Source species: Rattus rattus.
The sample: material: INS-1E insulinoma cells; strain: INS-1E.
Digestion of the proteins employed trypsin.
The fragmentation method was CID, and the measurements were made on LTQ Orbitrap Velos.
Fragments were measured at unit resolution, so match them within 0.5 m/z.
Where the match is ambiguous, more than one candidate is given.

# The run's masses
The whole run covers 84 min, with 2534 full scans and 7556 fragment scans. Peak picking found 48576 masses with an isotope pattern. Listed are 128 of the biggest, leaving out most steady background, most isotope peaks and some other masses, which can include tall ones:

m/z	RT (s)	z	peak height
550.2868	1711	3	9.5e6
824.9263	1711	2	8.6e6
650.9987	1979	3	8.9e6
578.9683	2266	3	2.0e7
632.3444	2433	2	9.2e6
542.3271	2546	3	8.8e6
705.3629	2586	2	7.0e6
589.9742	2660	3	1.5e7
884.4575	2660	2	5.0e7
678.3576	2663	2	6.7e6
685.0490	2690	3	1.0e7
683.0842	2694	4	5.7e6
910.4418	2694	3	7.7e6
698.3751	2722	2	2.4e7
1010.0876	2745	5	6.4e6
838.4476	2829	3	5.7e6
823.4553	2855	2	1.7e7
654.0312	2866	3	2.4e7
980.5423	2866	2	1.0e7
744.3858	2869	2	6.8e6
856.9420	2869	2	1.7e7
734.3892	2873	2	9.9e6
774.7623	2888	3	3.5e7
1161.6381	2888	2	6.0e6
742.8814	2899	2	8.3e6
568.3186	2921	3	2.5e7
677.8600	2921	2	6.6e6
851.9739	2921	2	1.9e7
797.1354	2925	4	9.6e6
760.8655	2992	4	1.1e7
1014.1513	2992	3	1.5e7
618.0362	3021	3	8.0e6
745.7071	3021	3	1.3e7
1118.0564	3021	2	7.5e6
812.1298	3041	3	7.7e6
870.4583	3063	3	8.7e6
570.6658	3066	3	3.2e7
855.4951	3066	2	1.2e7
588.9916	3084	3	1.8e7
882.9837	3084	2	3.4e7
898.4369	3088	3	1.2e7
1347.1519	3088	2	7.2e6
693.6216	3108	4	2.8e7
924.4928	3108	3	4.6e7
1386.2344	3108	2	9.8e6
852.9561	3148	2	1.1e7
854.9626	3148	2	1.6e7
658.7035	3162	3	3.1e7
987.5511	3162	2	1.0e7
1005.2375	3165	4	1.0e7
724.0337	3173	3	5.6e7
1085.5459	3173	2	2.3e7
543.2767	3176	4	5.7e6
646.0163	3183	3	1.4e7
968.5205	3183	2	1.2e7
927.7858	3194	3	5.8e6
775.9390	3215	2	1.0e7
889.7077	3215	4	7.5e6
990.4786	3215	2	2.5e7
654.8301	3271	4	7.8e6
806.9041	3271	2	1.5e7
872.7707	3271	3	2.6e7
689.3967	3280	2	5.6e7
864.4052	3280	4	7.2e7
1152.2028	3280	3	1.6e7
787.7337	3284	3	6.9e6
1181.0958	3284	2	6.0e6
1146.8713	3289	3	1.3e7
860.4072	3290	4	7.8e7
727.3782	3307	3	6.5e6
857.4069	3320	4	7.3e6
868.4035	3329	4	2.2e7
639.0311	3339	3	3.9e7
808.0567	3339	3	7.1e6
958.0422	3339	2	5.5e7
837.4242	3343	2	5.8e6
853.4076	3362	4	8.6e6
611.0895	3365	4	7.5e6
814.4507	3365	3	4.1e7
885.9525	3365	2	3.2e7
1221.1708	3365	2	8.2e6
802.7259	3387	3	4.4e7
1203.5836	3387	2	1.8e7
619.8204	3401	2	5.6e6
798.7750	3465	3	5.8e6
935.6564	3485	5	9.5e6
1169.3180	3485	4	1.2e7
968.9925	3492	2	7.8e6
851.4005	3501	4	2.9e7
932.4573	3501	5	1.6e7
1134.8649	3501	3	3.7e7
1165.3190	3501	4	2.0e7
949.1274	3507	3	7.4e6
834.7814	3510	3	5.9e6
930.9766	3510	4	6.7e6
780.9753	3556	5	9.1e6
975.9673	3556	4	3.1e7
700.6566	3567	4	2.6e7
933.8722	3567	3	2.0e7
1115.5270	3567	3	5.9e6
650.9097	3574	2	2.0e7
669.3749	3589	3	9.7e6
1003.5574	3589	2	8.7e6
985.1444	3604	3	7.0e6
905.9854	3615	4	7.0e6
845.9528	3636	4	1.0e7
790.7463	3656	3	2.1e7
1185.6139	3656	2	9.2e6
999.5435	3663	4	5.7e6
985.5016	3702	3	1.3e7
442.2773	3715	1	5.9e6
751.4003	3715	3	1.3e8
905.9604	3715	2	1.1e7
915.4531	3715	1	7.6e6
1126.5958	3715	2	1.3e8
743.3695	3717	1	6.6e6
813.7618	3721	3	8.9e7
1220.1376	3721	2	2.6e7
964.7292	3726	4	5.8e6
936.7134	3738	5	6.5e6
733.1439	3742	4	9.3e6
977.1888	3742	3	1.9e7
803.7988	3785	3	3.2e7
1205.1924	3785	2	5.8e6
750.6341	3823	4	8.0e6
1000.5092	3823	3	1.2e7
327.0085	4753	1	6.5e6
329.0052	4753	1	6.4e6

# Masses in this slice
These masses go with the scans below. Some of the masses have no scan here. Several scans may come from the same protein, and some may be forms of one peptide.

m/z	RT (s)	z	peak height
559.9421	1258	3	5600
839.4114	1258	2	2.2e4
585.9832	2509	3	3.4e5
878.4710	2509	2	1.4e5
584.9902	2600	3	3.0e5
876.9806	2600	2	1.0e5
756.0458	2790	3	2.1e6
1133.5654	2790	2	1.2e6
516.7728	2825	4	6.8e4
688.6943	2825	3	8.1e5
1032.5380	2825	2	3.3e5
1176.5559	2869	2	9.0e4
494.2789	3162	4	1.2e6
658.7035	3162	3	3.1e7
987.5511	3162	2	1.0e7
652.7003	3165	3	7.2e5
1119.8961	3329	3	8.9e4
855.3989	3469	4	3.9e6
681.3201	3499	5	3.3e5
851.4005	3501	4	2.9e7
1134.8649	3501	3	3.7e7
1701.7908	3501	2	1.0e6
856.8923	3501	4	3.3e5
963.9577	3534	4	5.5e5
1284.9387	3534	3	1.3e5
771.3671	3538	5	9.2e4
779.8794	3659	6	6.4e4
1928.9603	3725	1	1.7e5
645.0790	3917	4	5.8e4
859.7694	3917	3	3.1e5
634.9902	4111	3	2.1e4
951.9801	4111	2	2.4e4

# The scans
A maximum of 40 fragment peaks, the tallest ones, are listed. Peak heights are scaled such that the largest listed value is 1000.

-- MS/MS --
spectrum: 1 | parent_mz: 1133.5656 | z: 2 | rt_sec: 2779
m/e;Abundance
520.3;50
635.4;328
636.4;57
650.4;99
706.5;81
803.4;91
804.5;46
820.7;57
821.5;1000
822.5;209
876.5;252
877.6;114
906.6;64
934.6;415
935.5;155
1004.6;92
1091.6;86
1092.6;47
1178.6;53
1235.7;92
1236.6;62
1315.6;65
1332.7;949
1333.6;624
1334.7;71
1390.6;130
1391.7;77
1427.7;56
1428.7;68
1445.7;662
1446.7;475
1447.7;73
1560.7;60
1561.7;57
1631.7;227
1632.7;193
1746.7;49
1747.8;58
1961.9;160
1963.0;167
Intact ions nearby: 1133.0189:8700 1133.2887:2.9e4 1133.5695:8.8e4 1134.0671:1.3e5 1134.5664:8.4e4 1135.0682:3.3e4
Proposed sequence: (itraq8)-SQDADLPGSSGAPENLTFR
Confidence: 0.99
Explained peaks: 520.3 [b2], 635.4 [b3], 636.4 [b3+i], 650.4 [y5], 706.5 [b4], 803.4 [b5-H2O], 821.5 [b5], 822.5 [b5+i], 876.5 [y7], 877.6 [y7+i], 906.6 [a6], 934.6 [b6], 935.5 [b6+i], 1004.6 [y9], 1091.6 [y10], 1092.6 [y10+i], 1178.6 [y11], 1235.7 [y12], 1236.6 [y12+i], 1315.6 [y13-NH3], 1332.7 [y13], 1333.6 [y13+i], 1390.6 [b12], 1391.7 [b12+i], 1427.7 [y14-H2O], 1428.7 [y14-NH3], 1445.7 [y14], 1446.7 [y14+i], 1560.7 [y15], 1561.7 [y15+i], 1631.7 [y16], 1632.7 [y16+i]

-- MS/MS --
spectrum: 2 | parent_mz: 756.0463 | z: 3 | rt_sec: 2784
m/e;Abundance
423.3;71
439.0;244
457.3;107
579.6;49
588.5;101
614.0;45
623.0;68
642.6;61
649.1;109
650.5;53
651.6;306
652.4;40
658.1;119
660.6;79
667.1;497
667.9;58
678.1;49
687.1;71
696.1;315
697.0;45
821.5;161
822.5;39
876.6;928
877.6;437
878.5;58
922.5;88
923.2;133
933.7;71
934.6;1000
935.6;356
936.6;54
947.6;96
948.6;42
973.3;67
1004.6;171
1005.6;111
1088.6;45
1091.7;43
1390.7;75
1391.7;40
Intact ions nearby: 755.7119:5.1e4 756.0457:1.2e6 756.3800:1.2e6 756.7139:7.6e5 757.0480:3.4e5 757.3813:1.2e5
Same neutral mass as scan 1, at another charge and at about the same time. Shared peaks include that scan's b5, b6, b12, y5, y7, y9 and y10.
Proposed sequence: (itraq8)-SQDADLPGSSGAPENLTFR
Confidence: 0.99
Explained peaks: 423.3 [y3], 439.0 [y7(2+)], 579.6 [b9-H2O(2+)], 588.5 [b9(2+)], 623.0 [b10-H2O(2+)], 650.5 [y5], 651.6 [b11-H2O(2+)], 658.1 [y13-H2O(2+)], 660.6 [b11(2+)], 667.1 [y13(2+)], 687.1 [b12-H2O(2+)], 696.1 [b12(2+)], 821.5 [b5], 822.5 [b5+i], 876.6 [y7], 877.6 [y7+i], 922.5 [b16(2+)], 934.6 [b6], 935.6 [b6+i], 947.6 [y8], 948.6 [y8+i], 973.3 [b17(2+)], 1004.6 [y9], 1005.6 [y9+i], 1088.6 [b8], 1091.7 [y10], 1390.7 [b12], 1391.7 [b12+i]

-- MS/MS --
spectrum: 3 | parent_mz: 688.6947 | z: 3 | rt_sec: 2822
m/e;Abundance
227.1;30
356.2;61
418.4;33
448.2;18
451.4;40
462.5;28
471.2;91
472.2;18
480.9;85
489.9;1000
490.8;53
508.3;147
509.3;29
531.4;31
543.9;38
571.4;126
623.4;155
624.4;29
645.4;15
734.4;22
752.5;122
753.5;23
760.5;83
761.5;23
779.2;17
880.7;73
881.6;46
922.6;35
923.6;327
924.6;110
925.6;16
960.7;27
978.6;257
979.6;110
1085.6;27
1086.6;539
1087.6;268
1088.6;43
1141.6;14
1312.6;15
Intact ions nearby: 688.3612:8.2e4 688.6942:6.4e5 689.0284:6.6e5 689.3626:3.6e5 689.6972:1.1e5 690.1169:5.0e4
Proposed sequence: (itraq8)-IINDYYPEEDGK(itraq8)
Confidence: 0.99
Explained peaks: 418.4 [b1], 451.4 [y1], 462.5 [b5(2+)], 480.9 [y6-H2O(2+)], 489.9 [y6(2+)], 508.3 [y2], 509.3 [y2+i], 531.4 [b2], 543.9 [b6(2+)], 571.4 [y7(2+)], 623.4 [y3], 624.4 [y3+i], 645.4 [b3], 734.4 [y4-H2O], 752.5 [y4], 753.5 [y4+i], 760.5 [b4], 761.5 [b4+i], 923.6 [b5], 924.6 [b5+i], 978.6 [y6], 979.6 [y6+i], 1086.6 [b6], 1087.6 [b6+i], 1141.6 [y7], 1312.6 [b8]

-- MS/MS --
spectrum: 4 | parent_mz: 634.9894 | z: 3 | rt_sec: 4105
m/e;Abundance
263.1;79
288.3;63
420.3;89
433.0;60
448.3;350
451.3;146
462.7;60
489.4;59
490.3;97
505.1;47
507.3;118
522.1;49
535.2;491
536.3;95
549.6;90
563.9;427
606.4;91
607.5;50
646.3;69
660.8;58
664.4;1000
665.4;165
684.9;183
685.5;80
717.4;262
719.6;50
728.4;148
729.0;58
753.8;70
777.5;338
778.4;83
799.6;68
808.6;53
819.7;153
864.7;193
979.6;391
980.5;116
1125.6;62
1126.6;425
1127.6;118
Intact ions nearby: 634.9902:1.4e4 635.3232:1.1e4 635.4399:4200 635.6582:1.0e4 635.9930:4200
Proposed sequence: (itraq8)-DSPLFDFIESC(cam)LR
Confidence: 0.99
Explained peaks: 288.3 [y2], 420.3 [b1], 448.3 [y3], 462.7 [y7(2+)], 489.4 [b2-H2O], 490.3 [b6(2+)], 507.3 [b2], 535.2 [y4], 536.3 [y4+i], 563.9 [b7(2+)], 646.3 [y5-H2O], 664.4 [y5], 665.4 [y5+i], 684.9 [b9(2+)], 717.4 [b4], 719.6 [b10-H2O(2+)], 728.4 [b10(2+)], 777.5 [y6], 778.4 [y6+i], 799.6 [b11-H2O(2+)], 808.6 [b11(2+)], 864.7 [b5], 979.6 [b6], 980.5 [b6+i], 1126.6 [b7], 1127.6 [b7+i]

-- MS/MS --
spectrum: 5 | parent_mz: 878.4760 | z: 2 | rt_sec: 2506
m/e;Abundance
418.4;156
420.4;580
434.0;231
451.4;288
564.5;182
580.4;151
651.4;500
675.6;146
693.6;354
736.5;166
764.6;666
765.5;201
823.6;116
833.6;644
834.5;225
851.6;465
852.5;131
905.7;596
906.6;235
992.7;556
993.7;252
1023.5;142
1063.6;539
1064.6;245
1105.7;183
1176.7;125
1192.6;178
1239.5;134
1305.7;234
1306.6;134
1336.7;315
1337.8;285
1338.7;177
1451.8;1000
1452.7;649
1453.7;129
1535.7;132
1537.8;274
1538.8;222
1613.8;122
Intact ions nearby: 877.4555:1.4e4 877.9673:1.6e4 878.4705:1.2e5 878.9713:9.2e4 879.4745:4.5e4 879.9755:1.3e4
Proposed sequence: (itraq8)-DC(cam)ALSPDELK(itraq8)
Confidence: 0.99
Explained peaks: 420.4 [b1], 451.4 [y1], 564.5 [y2], 580.4 [b2], 651.4 [b3], 675.6 [y3-H2O], 693.6 [y3], 736.5 [a4], 764.6 [b4], 765.5 [b4+i], 833.6 [b5-H2O], 834.5 [b5-H2O+i], 851.6 [b5], 852.5 [b5+i], 905.7 [y5], 906.6 [y5+i], 992.7 [y6], 993.7 [y6+i], 1063.6 [b7], 1064.6 [b7+i], 1105.7 [y7], 1176.7 [y8], 1192.6 [b8], 1305.7 [b9], 1306.6 [b9+i], 1336.7 [y9], 1337.8 [y9+i]

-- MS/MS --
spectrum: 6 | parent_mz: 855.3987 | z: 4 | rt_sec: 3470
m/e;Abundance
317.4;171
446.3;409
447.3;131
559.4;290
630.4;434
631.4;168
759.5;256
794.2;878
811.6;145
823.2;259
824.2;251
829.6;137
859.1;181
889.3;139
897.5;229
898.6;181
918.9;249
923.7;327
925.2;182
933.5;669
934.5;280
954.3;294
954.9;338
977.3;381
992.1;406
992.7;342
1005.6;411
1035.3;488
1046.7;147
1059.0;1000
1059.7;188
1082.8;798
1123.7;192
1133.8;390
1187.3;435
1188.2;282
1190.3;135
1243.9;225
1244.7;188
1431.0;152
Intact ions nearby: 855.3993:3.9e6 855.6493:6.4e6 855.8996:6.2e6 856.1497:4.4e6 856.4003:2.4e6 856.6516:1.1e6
Proposed sequence: (itraq8)-VDEFPLC(cam)GH(ox)M(ox)VSDEYEQLSSEALEAAR
Confidence: 0.30
Other candidates: (itraq8)-VDEFP(ox)LC(cam)GHM(ox)VSDEYEQLSSEALEAAR, probability 0.05
The peaks do not settle the modification site.
Explained peaks, taking the likeliest candidate: 317.4 [y3], 446.3 [y4], 447.3 [y4+i], 559.4 [y5], 630.4 [y6], 631.4 [y6+i], 759.5 [y7], 811.6 [b11(2+)], 933.5 [y9], 934.5 [y9+i], 977.3 [b14(2+)], 1005.6 [b6], 1046.7 [y10], 1059.0 [b15(2+)], 1187.3 [b17(2+)], 1243.9 [b18(2+)], 1431.0 [b22(2+)]

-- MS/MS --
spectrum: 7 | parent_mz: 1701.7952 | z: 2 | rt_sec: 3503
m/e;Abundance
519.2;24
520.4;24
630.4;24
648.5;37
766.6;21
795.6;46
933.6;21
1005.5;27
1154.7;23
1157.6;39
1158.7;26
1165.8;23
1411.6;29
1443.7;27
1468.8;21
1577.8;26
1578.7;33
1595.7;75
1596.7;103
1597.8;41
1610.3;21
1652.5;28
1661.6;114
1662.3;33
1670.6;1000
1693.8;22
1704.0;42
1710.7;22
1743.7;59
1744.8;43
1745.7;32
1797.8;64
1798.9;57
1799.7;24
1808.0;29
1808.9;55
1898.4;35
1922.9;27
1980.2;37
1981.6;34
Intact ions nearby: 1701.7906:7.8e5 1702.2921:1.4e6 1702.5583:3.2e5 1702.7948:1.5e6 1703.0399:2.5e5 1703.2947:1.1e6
Proposed sequence: (itraq8)-VDEFPLC(cam)GHM(ox)VSDEYEQLSSEALEAAR
Confidence: 0.90
Explained peaks: 519.2 [b2], 648.5 [b3], 795.6 [b4], 933.6 [y9], 1005.5 [b6], 1157.6 [y11-NH3], 1158.7 [y11-NH3+i], 1165.8 [b7], 1578.7 [y14-NH3], 1595.7 [y14], 1693.8 [y15-NH3], 1710.7 [y15], 1797.8 [y16], 1798.9 [y16+i], 1808.0 [b13]

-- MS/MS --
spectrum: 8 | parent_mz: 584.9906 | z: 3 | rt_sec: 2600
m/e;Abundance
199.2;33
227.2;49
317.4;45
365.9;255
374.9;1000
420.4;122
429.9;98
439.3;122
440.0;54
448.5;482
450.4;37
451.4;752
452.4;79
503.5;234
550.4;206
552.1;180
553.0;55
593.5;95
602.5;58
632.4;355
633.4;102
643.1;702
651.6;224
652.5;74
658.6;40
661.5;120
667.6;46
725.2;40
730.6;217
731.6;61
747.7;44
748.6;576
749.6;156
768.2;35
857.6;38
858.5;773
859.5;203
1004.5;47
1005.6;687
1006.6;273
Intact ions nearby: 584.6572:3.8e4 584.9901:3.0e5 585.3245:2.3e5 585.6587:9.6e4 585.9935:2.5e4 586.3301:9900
Proposed sequence: (itraq8)-DPDPEFPTVK(itraq8)
Confidence: 0.99
Explained peaks: 374.9 [y4(2+)], 420.4 [b1], 429.9 [b5(2+)], 439.3 [y5-H2O(2+)], 448.5 [y5(2+)], 451.4 [y1], 452.4 [y1+i], 503.5 [b6(2+)], 550.4 [y2], 552.1 [b7(2+)], 593.5 [b8-H2O(2+)], 602.5 [b8(2+)], 632.4 [b3], 633.4 [b3+i], 643.1 [b9-H2O(2+)], 651.6 [y3], 652.5 [y3+i], 658.6 [y9-H2O(2+)], 667.6 [y9(2+)], 730.6 [y4-H2O], 748.6 [y4], 749.6 [y4+i], 858.5 [b5], 859.5 [b5+i], 1005.6 [b6], 1006.6 [b6+i]

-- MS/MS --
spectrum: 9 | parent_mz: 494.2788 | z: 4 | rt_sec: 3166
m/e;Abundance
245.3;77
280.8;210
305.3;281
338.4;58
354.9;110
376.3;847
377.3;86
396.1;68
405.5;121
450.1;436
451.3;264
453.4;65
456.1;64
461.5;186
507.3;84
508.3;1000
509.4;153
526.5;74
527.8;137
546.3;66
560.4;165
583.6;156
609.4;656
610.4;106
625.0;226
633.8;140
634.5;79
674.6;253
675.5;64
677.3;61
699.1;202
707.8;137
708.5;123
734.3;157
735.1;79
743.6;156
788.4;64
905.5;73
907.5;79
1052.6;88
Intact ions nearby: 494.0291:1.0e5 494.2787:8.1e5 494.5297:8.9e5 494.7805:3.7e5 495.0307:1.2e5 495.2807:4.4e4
Proposed sequence: (itraq8)-ALADDDFLTVTGK(itraq8)
Confidence: 0.99
Explained peaks: 245.3 [b2(2+)], 280.8 [b3(2+)], 305.3 [y3(2+)], 338.4 [b4(2+)], 354.9 [y4(2+)], 376.3 [b1], 377.3 [b1+i], 405.5 [y5(2+)], 451.3 [y1], 508.3 [y2], 509.4 [y2+i], 526.5 [y7-H2O(2+)], 560.4 [b3], 583.6 [b8(2+)], 609.4 [y3], 610.4 [y3+i], 625.0 [b9-H2O(2+)], 633.8 [b9(2+)], 674.6 [b10-H2O(2+)], 699.1 [y10-H2O(2+)], 707.8 [y10(2+)], 708.5 [y4], 743.6 [y11(2+)], 905.5 [b6], 1052.6 [b7]

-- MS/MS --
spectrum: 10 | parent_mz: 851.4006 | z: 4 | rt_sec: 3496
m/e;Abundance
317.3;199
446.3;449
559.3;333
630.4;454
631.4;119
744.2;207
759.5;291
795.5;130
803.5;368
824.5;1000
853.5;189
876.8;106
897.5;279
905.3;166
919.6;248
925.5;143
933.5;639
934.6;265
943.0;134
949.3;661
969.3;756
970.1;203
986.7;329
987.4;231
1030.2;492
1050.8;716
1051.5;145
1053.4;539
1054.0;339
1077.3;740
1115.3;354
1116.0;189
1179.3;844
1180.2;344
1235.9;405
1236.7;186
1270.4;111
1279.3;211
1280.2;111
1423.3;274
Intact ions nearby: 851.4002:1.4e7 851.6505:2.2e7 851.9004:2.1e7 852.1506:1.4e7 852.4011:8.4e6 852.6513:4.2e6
Proposed sequence: (itraq8)-VDEFPLC(cam)GHM(ox)VSDEYEQLSSEALEAAR
Confidence: 0.99
Explained peaks: 317.3 [y3], 446.3 [y4], 559.3 [y5], 630.4 [y6], 631.4 [y6+i], 759.5 [y7], 795.5 [b4], 803.5 [b11(2+)], 933.5 [y9], 934.6 [y9+i], 949.3 [y17(2+)], 969.3 [b14(2+)], 1050.8 [b15(2+)], 1115.3 [b16(2+)], 1179.3 [b17(2+)], 1235.9 [b18(2+)], 1270.4 [b19-H2O(2+)], 1279.3 [b19(2+)]

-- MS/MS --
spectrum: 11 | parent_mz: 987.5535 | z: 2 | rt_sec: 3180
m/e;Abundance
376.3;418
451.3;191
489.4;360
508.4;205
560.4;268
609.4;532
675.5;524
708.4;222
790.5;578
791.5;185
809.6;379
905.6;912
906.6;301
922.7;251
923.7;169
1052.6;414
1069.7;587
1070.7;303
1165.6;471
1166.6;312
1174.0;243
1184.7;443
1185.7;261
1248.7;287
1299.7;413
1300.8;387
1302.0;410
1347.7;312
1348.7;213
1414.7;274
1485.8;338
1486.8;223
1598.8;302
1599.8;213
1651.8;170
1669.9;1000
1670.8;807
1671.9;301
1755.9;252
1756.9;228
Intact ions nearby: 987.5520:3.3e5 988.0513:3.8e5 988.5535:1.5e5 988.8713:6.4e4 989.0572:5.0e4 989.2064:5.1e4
Same neutral mass as scan 9, in a different charge state and at about the same time. Recurring here: that scan's b1, b3, b7, y1, y2, y3 and y4.
Proposed sequence: (itraq8)-ALADDDFLTVTGK(itraq8)
Confidence: 0.99
Explained peaks: 376.3 [b1], 451.3 [y1], 489.4 [b2], 508.4 [y2], 560.4 [b3], 609.4 [y3], 675.5 [b4], 708.4 [y4], 790.5 [b5], 809.6 [y5], 905.6 [b6 or y6-NH3], 922.7 [y6], 923.7 [y6+i], 1052.6 [b7], 1069.7 [y7], 1070.7 [y7+i], 1165.6 [b8], 1166.6 [b8+i], 1184.7 [y8], 1185.7 [y8+i], 1248.7 [b9-H2O], 1299.7 [y9], 1300.8 [y9+i], 1347.7 [b10-H2O], 1348.7 [b10-H2O+i], 1414.7 [y10], 1485.8 [y11], 1486.8 [y11+i], 1598.8 [y12], 1599.8 [y12+i]

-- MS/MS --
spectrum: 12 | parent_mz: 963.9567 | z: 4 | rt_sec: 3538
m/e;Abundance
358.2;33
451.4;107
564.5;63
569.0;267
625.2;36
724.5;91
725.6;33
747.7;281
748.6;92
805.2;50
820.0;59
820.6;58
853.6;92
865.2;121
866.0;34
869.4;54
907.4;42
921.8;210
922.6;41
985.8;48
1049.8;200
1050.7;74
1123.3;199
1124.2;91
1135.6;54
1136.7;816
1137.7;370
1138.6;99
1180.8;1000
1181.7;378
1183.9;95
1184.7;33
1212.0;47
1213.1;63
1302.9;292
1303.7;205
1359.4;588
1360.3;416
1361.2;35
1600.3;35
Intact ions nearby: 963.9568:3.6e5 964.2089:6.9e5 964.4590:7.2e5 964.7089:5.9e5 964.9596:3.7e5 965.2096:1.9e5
Proposed sequence: (itraq8)-YREFYQC(cam)DFDIAGQFDPM(ox)IPDAEC(cam)LK(itraq8)
Confidence: 0.90
Explained peaks: 451.4 [y1], 564.5 [y2], 569.0 [y7(2+)], 724.5 [y3], 747.7 [y10(2+)], 805.2 [y11(2+)], 853.6 [y4], 865.2 [b10(2+)], 921.8 [b11(2+)], 985.8 [b13(2+)], 1049.8 [b14(2+)], 1123.3 [b15(2+)], 1136.7 [y7], 1137.7 [y7+i], 1180.8 [b16(2+)], 1302.9 [b18(2+)], 1359.4 [b19(2+)]

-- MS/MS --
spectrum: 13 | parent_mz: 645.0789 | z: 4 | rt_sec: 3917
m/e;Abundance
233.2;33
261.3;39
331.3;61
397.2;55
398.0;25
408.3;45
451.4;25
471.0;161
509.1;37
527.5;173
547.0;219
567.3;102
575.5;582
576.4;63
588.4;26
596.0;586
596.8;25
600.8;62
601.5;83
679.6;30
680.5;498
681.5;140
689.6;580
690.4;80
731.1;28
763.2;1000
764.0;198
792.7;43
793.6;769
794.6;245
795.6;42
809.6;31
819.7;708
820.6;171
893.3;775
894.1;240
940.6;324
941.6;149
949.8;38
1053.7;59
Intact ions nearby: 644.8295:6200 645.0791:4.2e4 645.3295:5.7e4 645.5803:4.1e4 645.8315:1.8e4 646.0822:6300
Proposed sequence: (itraq8)-FDLIFLM(ox)LDPQDEAYDRR
Confidence: 0.99
Explained peaks: 331.3 [y2], 471.0 [b5(2+)], 509.1 [y12(3+)], 547.0 [y13(3+)], 567.3 [b2], 575.5 [y9(2+)], 596.0 [y14(3+)], 680.5 [b3 or y5], 689.6 [y11(2+)], 763.2 [y12(2+)], 793.6 [b4], 794.6 [b4+i], 809.6 [y6], 819.7 [y13(2+)], 893.3 [y14(2+)], 940.6 [b5 or b13-H2O(2+)], 1053.7 [b6]

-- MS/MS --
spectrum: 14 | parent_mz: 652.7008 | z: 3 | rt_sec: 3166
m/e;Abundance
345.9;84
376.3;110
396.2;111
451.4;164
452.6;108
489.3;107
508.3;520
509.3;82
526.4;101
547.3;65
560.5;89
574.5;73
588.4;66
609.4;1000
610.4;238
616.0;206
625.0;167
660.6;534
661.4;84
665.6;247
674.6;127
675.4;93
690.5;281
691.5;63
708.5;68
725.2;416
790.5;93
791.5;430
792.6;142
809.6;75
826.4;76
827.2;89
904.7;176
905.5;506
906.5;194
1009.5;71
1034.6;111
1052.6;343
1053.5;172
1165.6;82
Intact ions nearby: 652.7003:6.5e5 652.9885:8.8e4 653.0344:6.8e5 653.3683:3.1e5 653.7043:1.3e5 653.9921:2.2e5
Relative to scan 9, the neutral mass is about 18.01 Da lighter. Shared peaks include that scan's b1, b3, b6, b7, y1, y2, y3 and y4. Moved by the same mass, divided by the ion's charge: that scan's b9(2+) to 625.0.
Proposed sequence: (itraq8)-ALADDDFLT(-h2o)VTGK(itraq8)
Confidence: 0.90
Explained peaks: 376.3 [b1], 451.4 [y1], 489.3 [b2], 508.3 [y2], 509.3 [y2+i], 526.4 [y7(2+)], 560.5 [b3], 574.5 [b8-H2O(2+)], 609.4 [y3], 610.4 [y3+i], 616.0 [b9-H2O(2+)], 625.0 [b9(2+)], 665.6 [b10-H2O(2+)], 674.6 [b10(2+)], 708.5 [y4], 725.2 [b11(2+)], 790.5 [b5], 791.5 [y5], 792.6 [y5+i], 904.7 [y6], 905.5 [b6], 906.5 [b6+i], 1034.6 [y7-NH3 or b7-H2O], 1052.6 [b7], 1053.5 [b7+i], 1165.6 [b8]

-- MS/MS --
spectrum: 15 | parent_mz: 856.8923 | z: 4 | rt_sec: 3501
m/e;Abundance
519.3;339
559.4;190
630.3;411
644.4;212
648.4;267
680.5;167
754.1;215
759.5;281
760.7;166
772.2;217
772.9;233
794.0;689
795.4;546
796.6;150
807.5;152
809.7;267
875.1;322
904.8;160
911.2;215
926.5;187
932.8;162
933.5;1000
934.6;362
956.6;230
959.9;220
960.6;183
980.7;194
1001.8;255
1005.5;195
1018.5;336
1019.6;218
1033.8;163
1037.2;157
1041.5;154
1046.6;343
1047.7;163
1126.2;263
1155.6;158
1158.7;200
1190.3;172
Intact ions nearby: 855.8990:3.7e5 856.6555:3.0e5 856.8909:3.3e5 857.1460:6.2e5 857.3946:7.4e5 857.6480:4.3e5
Against scan 7, this peptide measures about 21.96 Da heavier. The peaks in common include that scan's b2, b3, b4, b6 and y9.
Proposed sequence: (itraq8)-VDEFPLC(cam)GHM(ox)VSDEYEQLSSEALEAAR with a sodium ion in place of a proton (+21.982 Da) (unlocalised)
Confidence: 0.80
Other candidates: (itraq8)-VDEFPLC(cam)GH(ox)MVSDEYEQLSSEALEAAR plus a sodium ion in place of a proton (+21.982 Da), site not determined, probability 0.05
The peaks do not settle the modification site.
Explained peaks, taking the likeliest candidate: 519.3 [b2], 559.4 [y5], 630.3 [y6], 648.4 [b3], 680.5 [b9(2+)], 754.1 [b10(2+) or y20(3+)], 759.5 [y7], 795.4 [b4], 796.6 [b4+i], 809.7 [y14(2+)], 904.8 [b13(2+)], 933.5 [y9], 934.6 [y9+i], 959.9 [y17(2+)], 1005.5 [b6], 1033.8 [y18(2+)], 1046.6 [y10], 1047.7 [y10+i], 1126.2 [b16(2+)], 1190.3 [b17(2+)]

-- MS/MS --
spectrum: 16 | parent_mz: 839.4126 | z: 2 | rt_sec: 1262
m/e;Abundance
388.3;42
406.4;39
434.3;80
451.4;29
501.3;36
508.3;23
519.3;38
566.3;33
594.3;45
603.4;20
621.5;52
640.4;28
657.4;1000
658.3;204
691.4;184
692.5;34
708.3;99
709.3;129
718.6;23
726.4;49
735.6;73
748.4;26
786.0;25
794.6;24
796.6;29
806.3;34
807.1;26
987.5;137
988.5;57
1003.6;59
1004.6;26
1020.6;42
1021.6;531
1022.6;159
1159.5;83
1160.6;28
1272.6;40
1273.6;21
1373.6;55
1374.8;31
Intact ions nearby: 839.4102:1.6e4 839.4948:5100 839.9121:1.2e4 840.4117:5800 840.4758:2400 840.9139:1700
Proposed sequence: (itraq8)-TIGDGTGDPC(cam)QPR
Confidence: 0.90
Explained peaks: 501.3 [b2-H2O], 519.3 [b2], 640.4 [y5-NH3], 657.4 [y5], 658.3 [y5+i], 691.4 [b4], 692.5 [b4+i], 748.4 [b5], 987.5 [y9], 988.5 [y9+i], 1003.6 [b8-H2O], 1004.6 [b8-H2O+i], 1021.6 [b8], 1022.6 [b8+i], 1159.5 [y11], 1160.6 [y11+i], 1272.6 [y12], 1273.6 [y12+i]

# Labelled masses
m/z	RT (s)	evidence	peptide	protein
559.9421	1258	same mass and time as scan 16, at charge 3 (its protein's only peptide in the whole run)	(itraq8)-TIGDGTGDPC(cam)QPR	Pop1 (rests on one peptide)
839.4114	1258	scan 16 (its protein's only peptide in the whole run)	(itraq8)-TIGDGTGDPC(cam)QPR	Pop1 (rests on one peptide)
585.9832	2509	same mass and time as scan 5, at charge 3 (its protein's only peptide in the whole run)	(itraq8)-DC(cam)ALSPDELK(itraq8)	Rhot1 (rests on one peptide)
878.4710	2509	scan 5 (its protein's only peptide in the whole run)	(itraq8)-DC(cam)ALSPDELK(itraq8)	Rhot1 (rests on one peptide)
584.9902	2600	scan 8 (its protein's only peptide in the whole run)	(itraq8)-DPDPEFPTVK(itraq8)	Pgm2 (rests on one peptide)
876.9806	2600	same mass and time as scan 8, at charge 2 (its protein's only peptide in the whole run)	(itraq8)-DPDPEFPTVK(itraq8)	Pgm2 (rests on one peptide)
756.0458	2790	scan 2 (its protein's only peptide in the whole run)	(itraq8)-SQDADLPGSSGAPENLTFR	Afdn (rests on one peptide)
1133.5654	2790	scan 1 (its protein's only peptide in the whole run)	(itraq8)-SQDADLPGSSGAPENLTFR	Afdn (rests on one peptide)
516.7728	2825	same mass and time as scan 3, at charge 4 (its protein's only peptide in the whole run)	(itraq8)-IINDYYPEEDGK(itraq8)	Eif3b (rests on one peptide)
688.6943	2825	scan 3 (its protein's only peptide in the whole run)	(itraq8)-IINDYYPEEDGK(itraq8)	Eif3b (rests on one peptide)
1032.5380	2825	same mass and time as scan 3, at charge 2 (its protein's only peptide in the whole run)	(itraq8)-IINDYYPEEDGK(itraq8)	Eif3b (rests on one peptide)
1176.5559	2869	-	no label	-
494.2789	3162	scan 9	(itraq8)-ALADDDFLTVTGK(itraq8)	Mcm4
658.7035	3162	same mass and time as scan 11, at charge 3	(itraq8)-ALADDDFLTVTGK(itraq8)	Mcm4
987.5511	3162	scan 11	(itraq8)-ALADDDFLTVTGK(itraq8)	Mcm4
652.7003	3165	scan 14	(itraq8)-ALADDDFLT(-h2o)VTGK(itraq8)	Mcm4
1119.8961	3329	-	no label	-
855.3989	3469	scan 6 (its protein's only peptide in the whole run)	(itraq8)-VDEFPLC(cam)GH(ox)M(ox)VSDEYEQLSSEALEAAR (only a guess)	Rpl10, if the peptide is right (rests on one peptide)
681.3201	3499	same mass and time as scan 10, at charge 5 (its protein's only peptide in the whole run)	(itraq8)-VDEFPLC(cam)GHM(ox)VSDEYEQLSSEALEAAR	Rpl10 (rests on one peptide)
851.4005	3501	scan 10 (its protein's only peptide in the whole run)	(itraq8)-VDEFPLC(cam)GHM(ox)VSDEYEQLSSEALEAAR	Rpl10 (rests on one peptide)
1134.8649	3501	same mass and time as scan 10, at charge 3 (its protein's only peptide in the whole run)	(itraq8)-VDEFPLC(cam)GHM(ox)VSDEYEQLSSEALEAAR	Rpl10 (rests on one peptide)
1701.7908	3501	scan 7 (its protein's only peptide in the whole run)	(itraq8)-VDEFPLC(cam)GHM(ox)VSDEYEQLSSEALEAAR	Rpl10 (rests on one peptide)
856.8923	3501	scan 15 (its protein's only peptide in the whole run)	(itraq8)-VDEFPLC(cam)GHM(ox)VSDEYEQLSSEALEAAR with a sodium ion in place of a proton (+21.982 Da); the site is not settled (site uncertain)	Rpl10 (rests on one peptide)
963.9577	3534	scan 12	(itraq8)-YREFYQC(cam)DFDIAGQFDPM(ox)IPDAEC(cam)LK(itraq8)	Hars1
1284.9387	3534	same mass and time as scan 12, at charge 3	(itraq8)-YREFYQC(cam)DFDIAGQFDPM(ox)IPDAEC(cam)LK(itraq8)	Hars1
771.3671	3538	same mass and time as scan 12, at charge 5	(itraq8)-YREFYQC(cam)DFDIAGQFDPM(ox)IPDAEC(cam)LK(itraq8)	Hars1
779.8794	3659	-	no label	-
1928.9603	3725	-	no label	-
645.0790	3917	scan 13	(itraq8)-FDLIFLM(ox)LDPQDEAYDRR	Mcm4
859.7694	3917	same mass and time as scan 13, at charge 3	(itraq8)-FDLIFLM(ox)LDPQDEAYDRR	Mcm4
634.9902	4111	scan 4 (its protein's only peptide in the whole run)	(itraq8)-DSPLFDFIESC(cam)LR	Copg1 (rests on one peptide)
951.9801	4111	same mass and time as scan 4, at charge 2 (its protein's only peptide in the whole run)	(itraq8)-DSPLFDFIESC(cam)LR	Copg1 (rests on one peptide)

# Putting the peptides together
- Scans 9, 11, 13 and 14: 2 peptides of DNA replication licensing factor MCM4 (Mcm4, A6JSR9, Rattus norvegicus). These scans cover residues 643-660 and 845-857 of its 862 residues.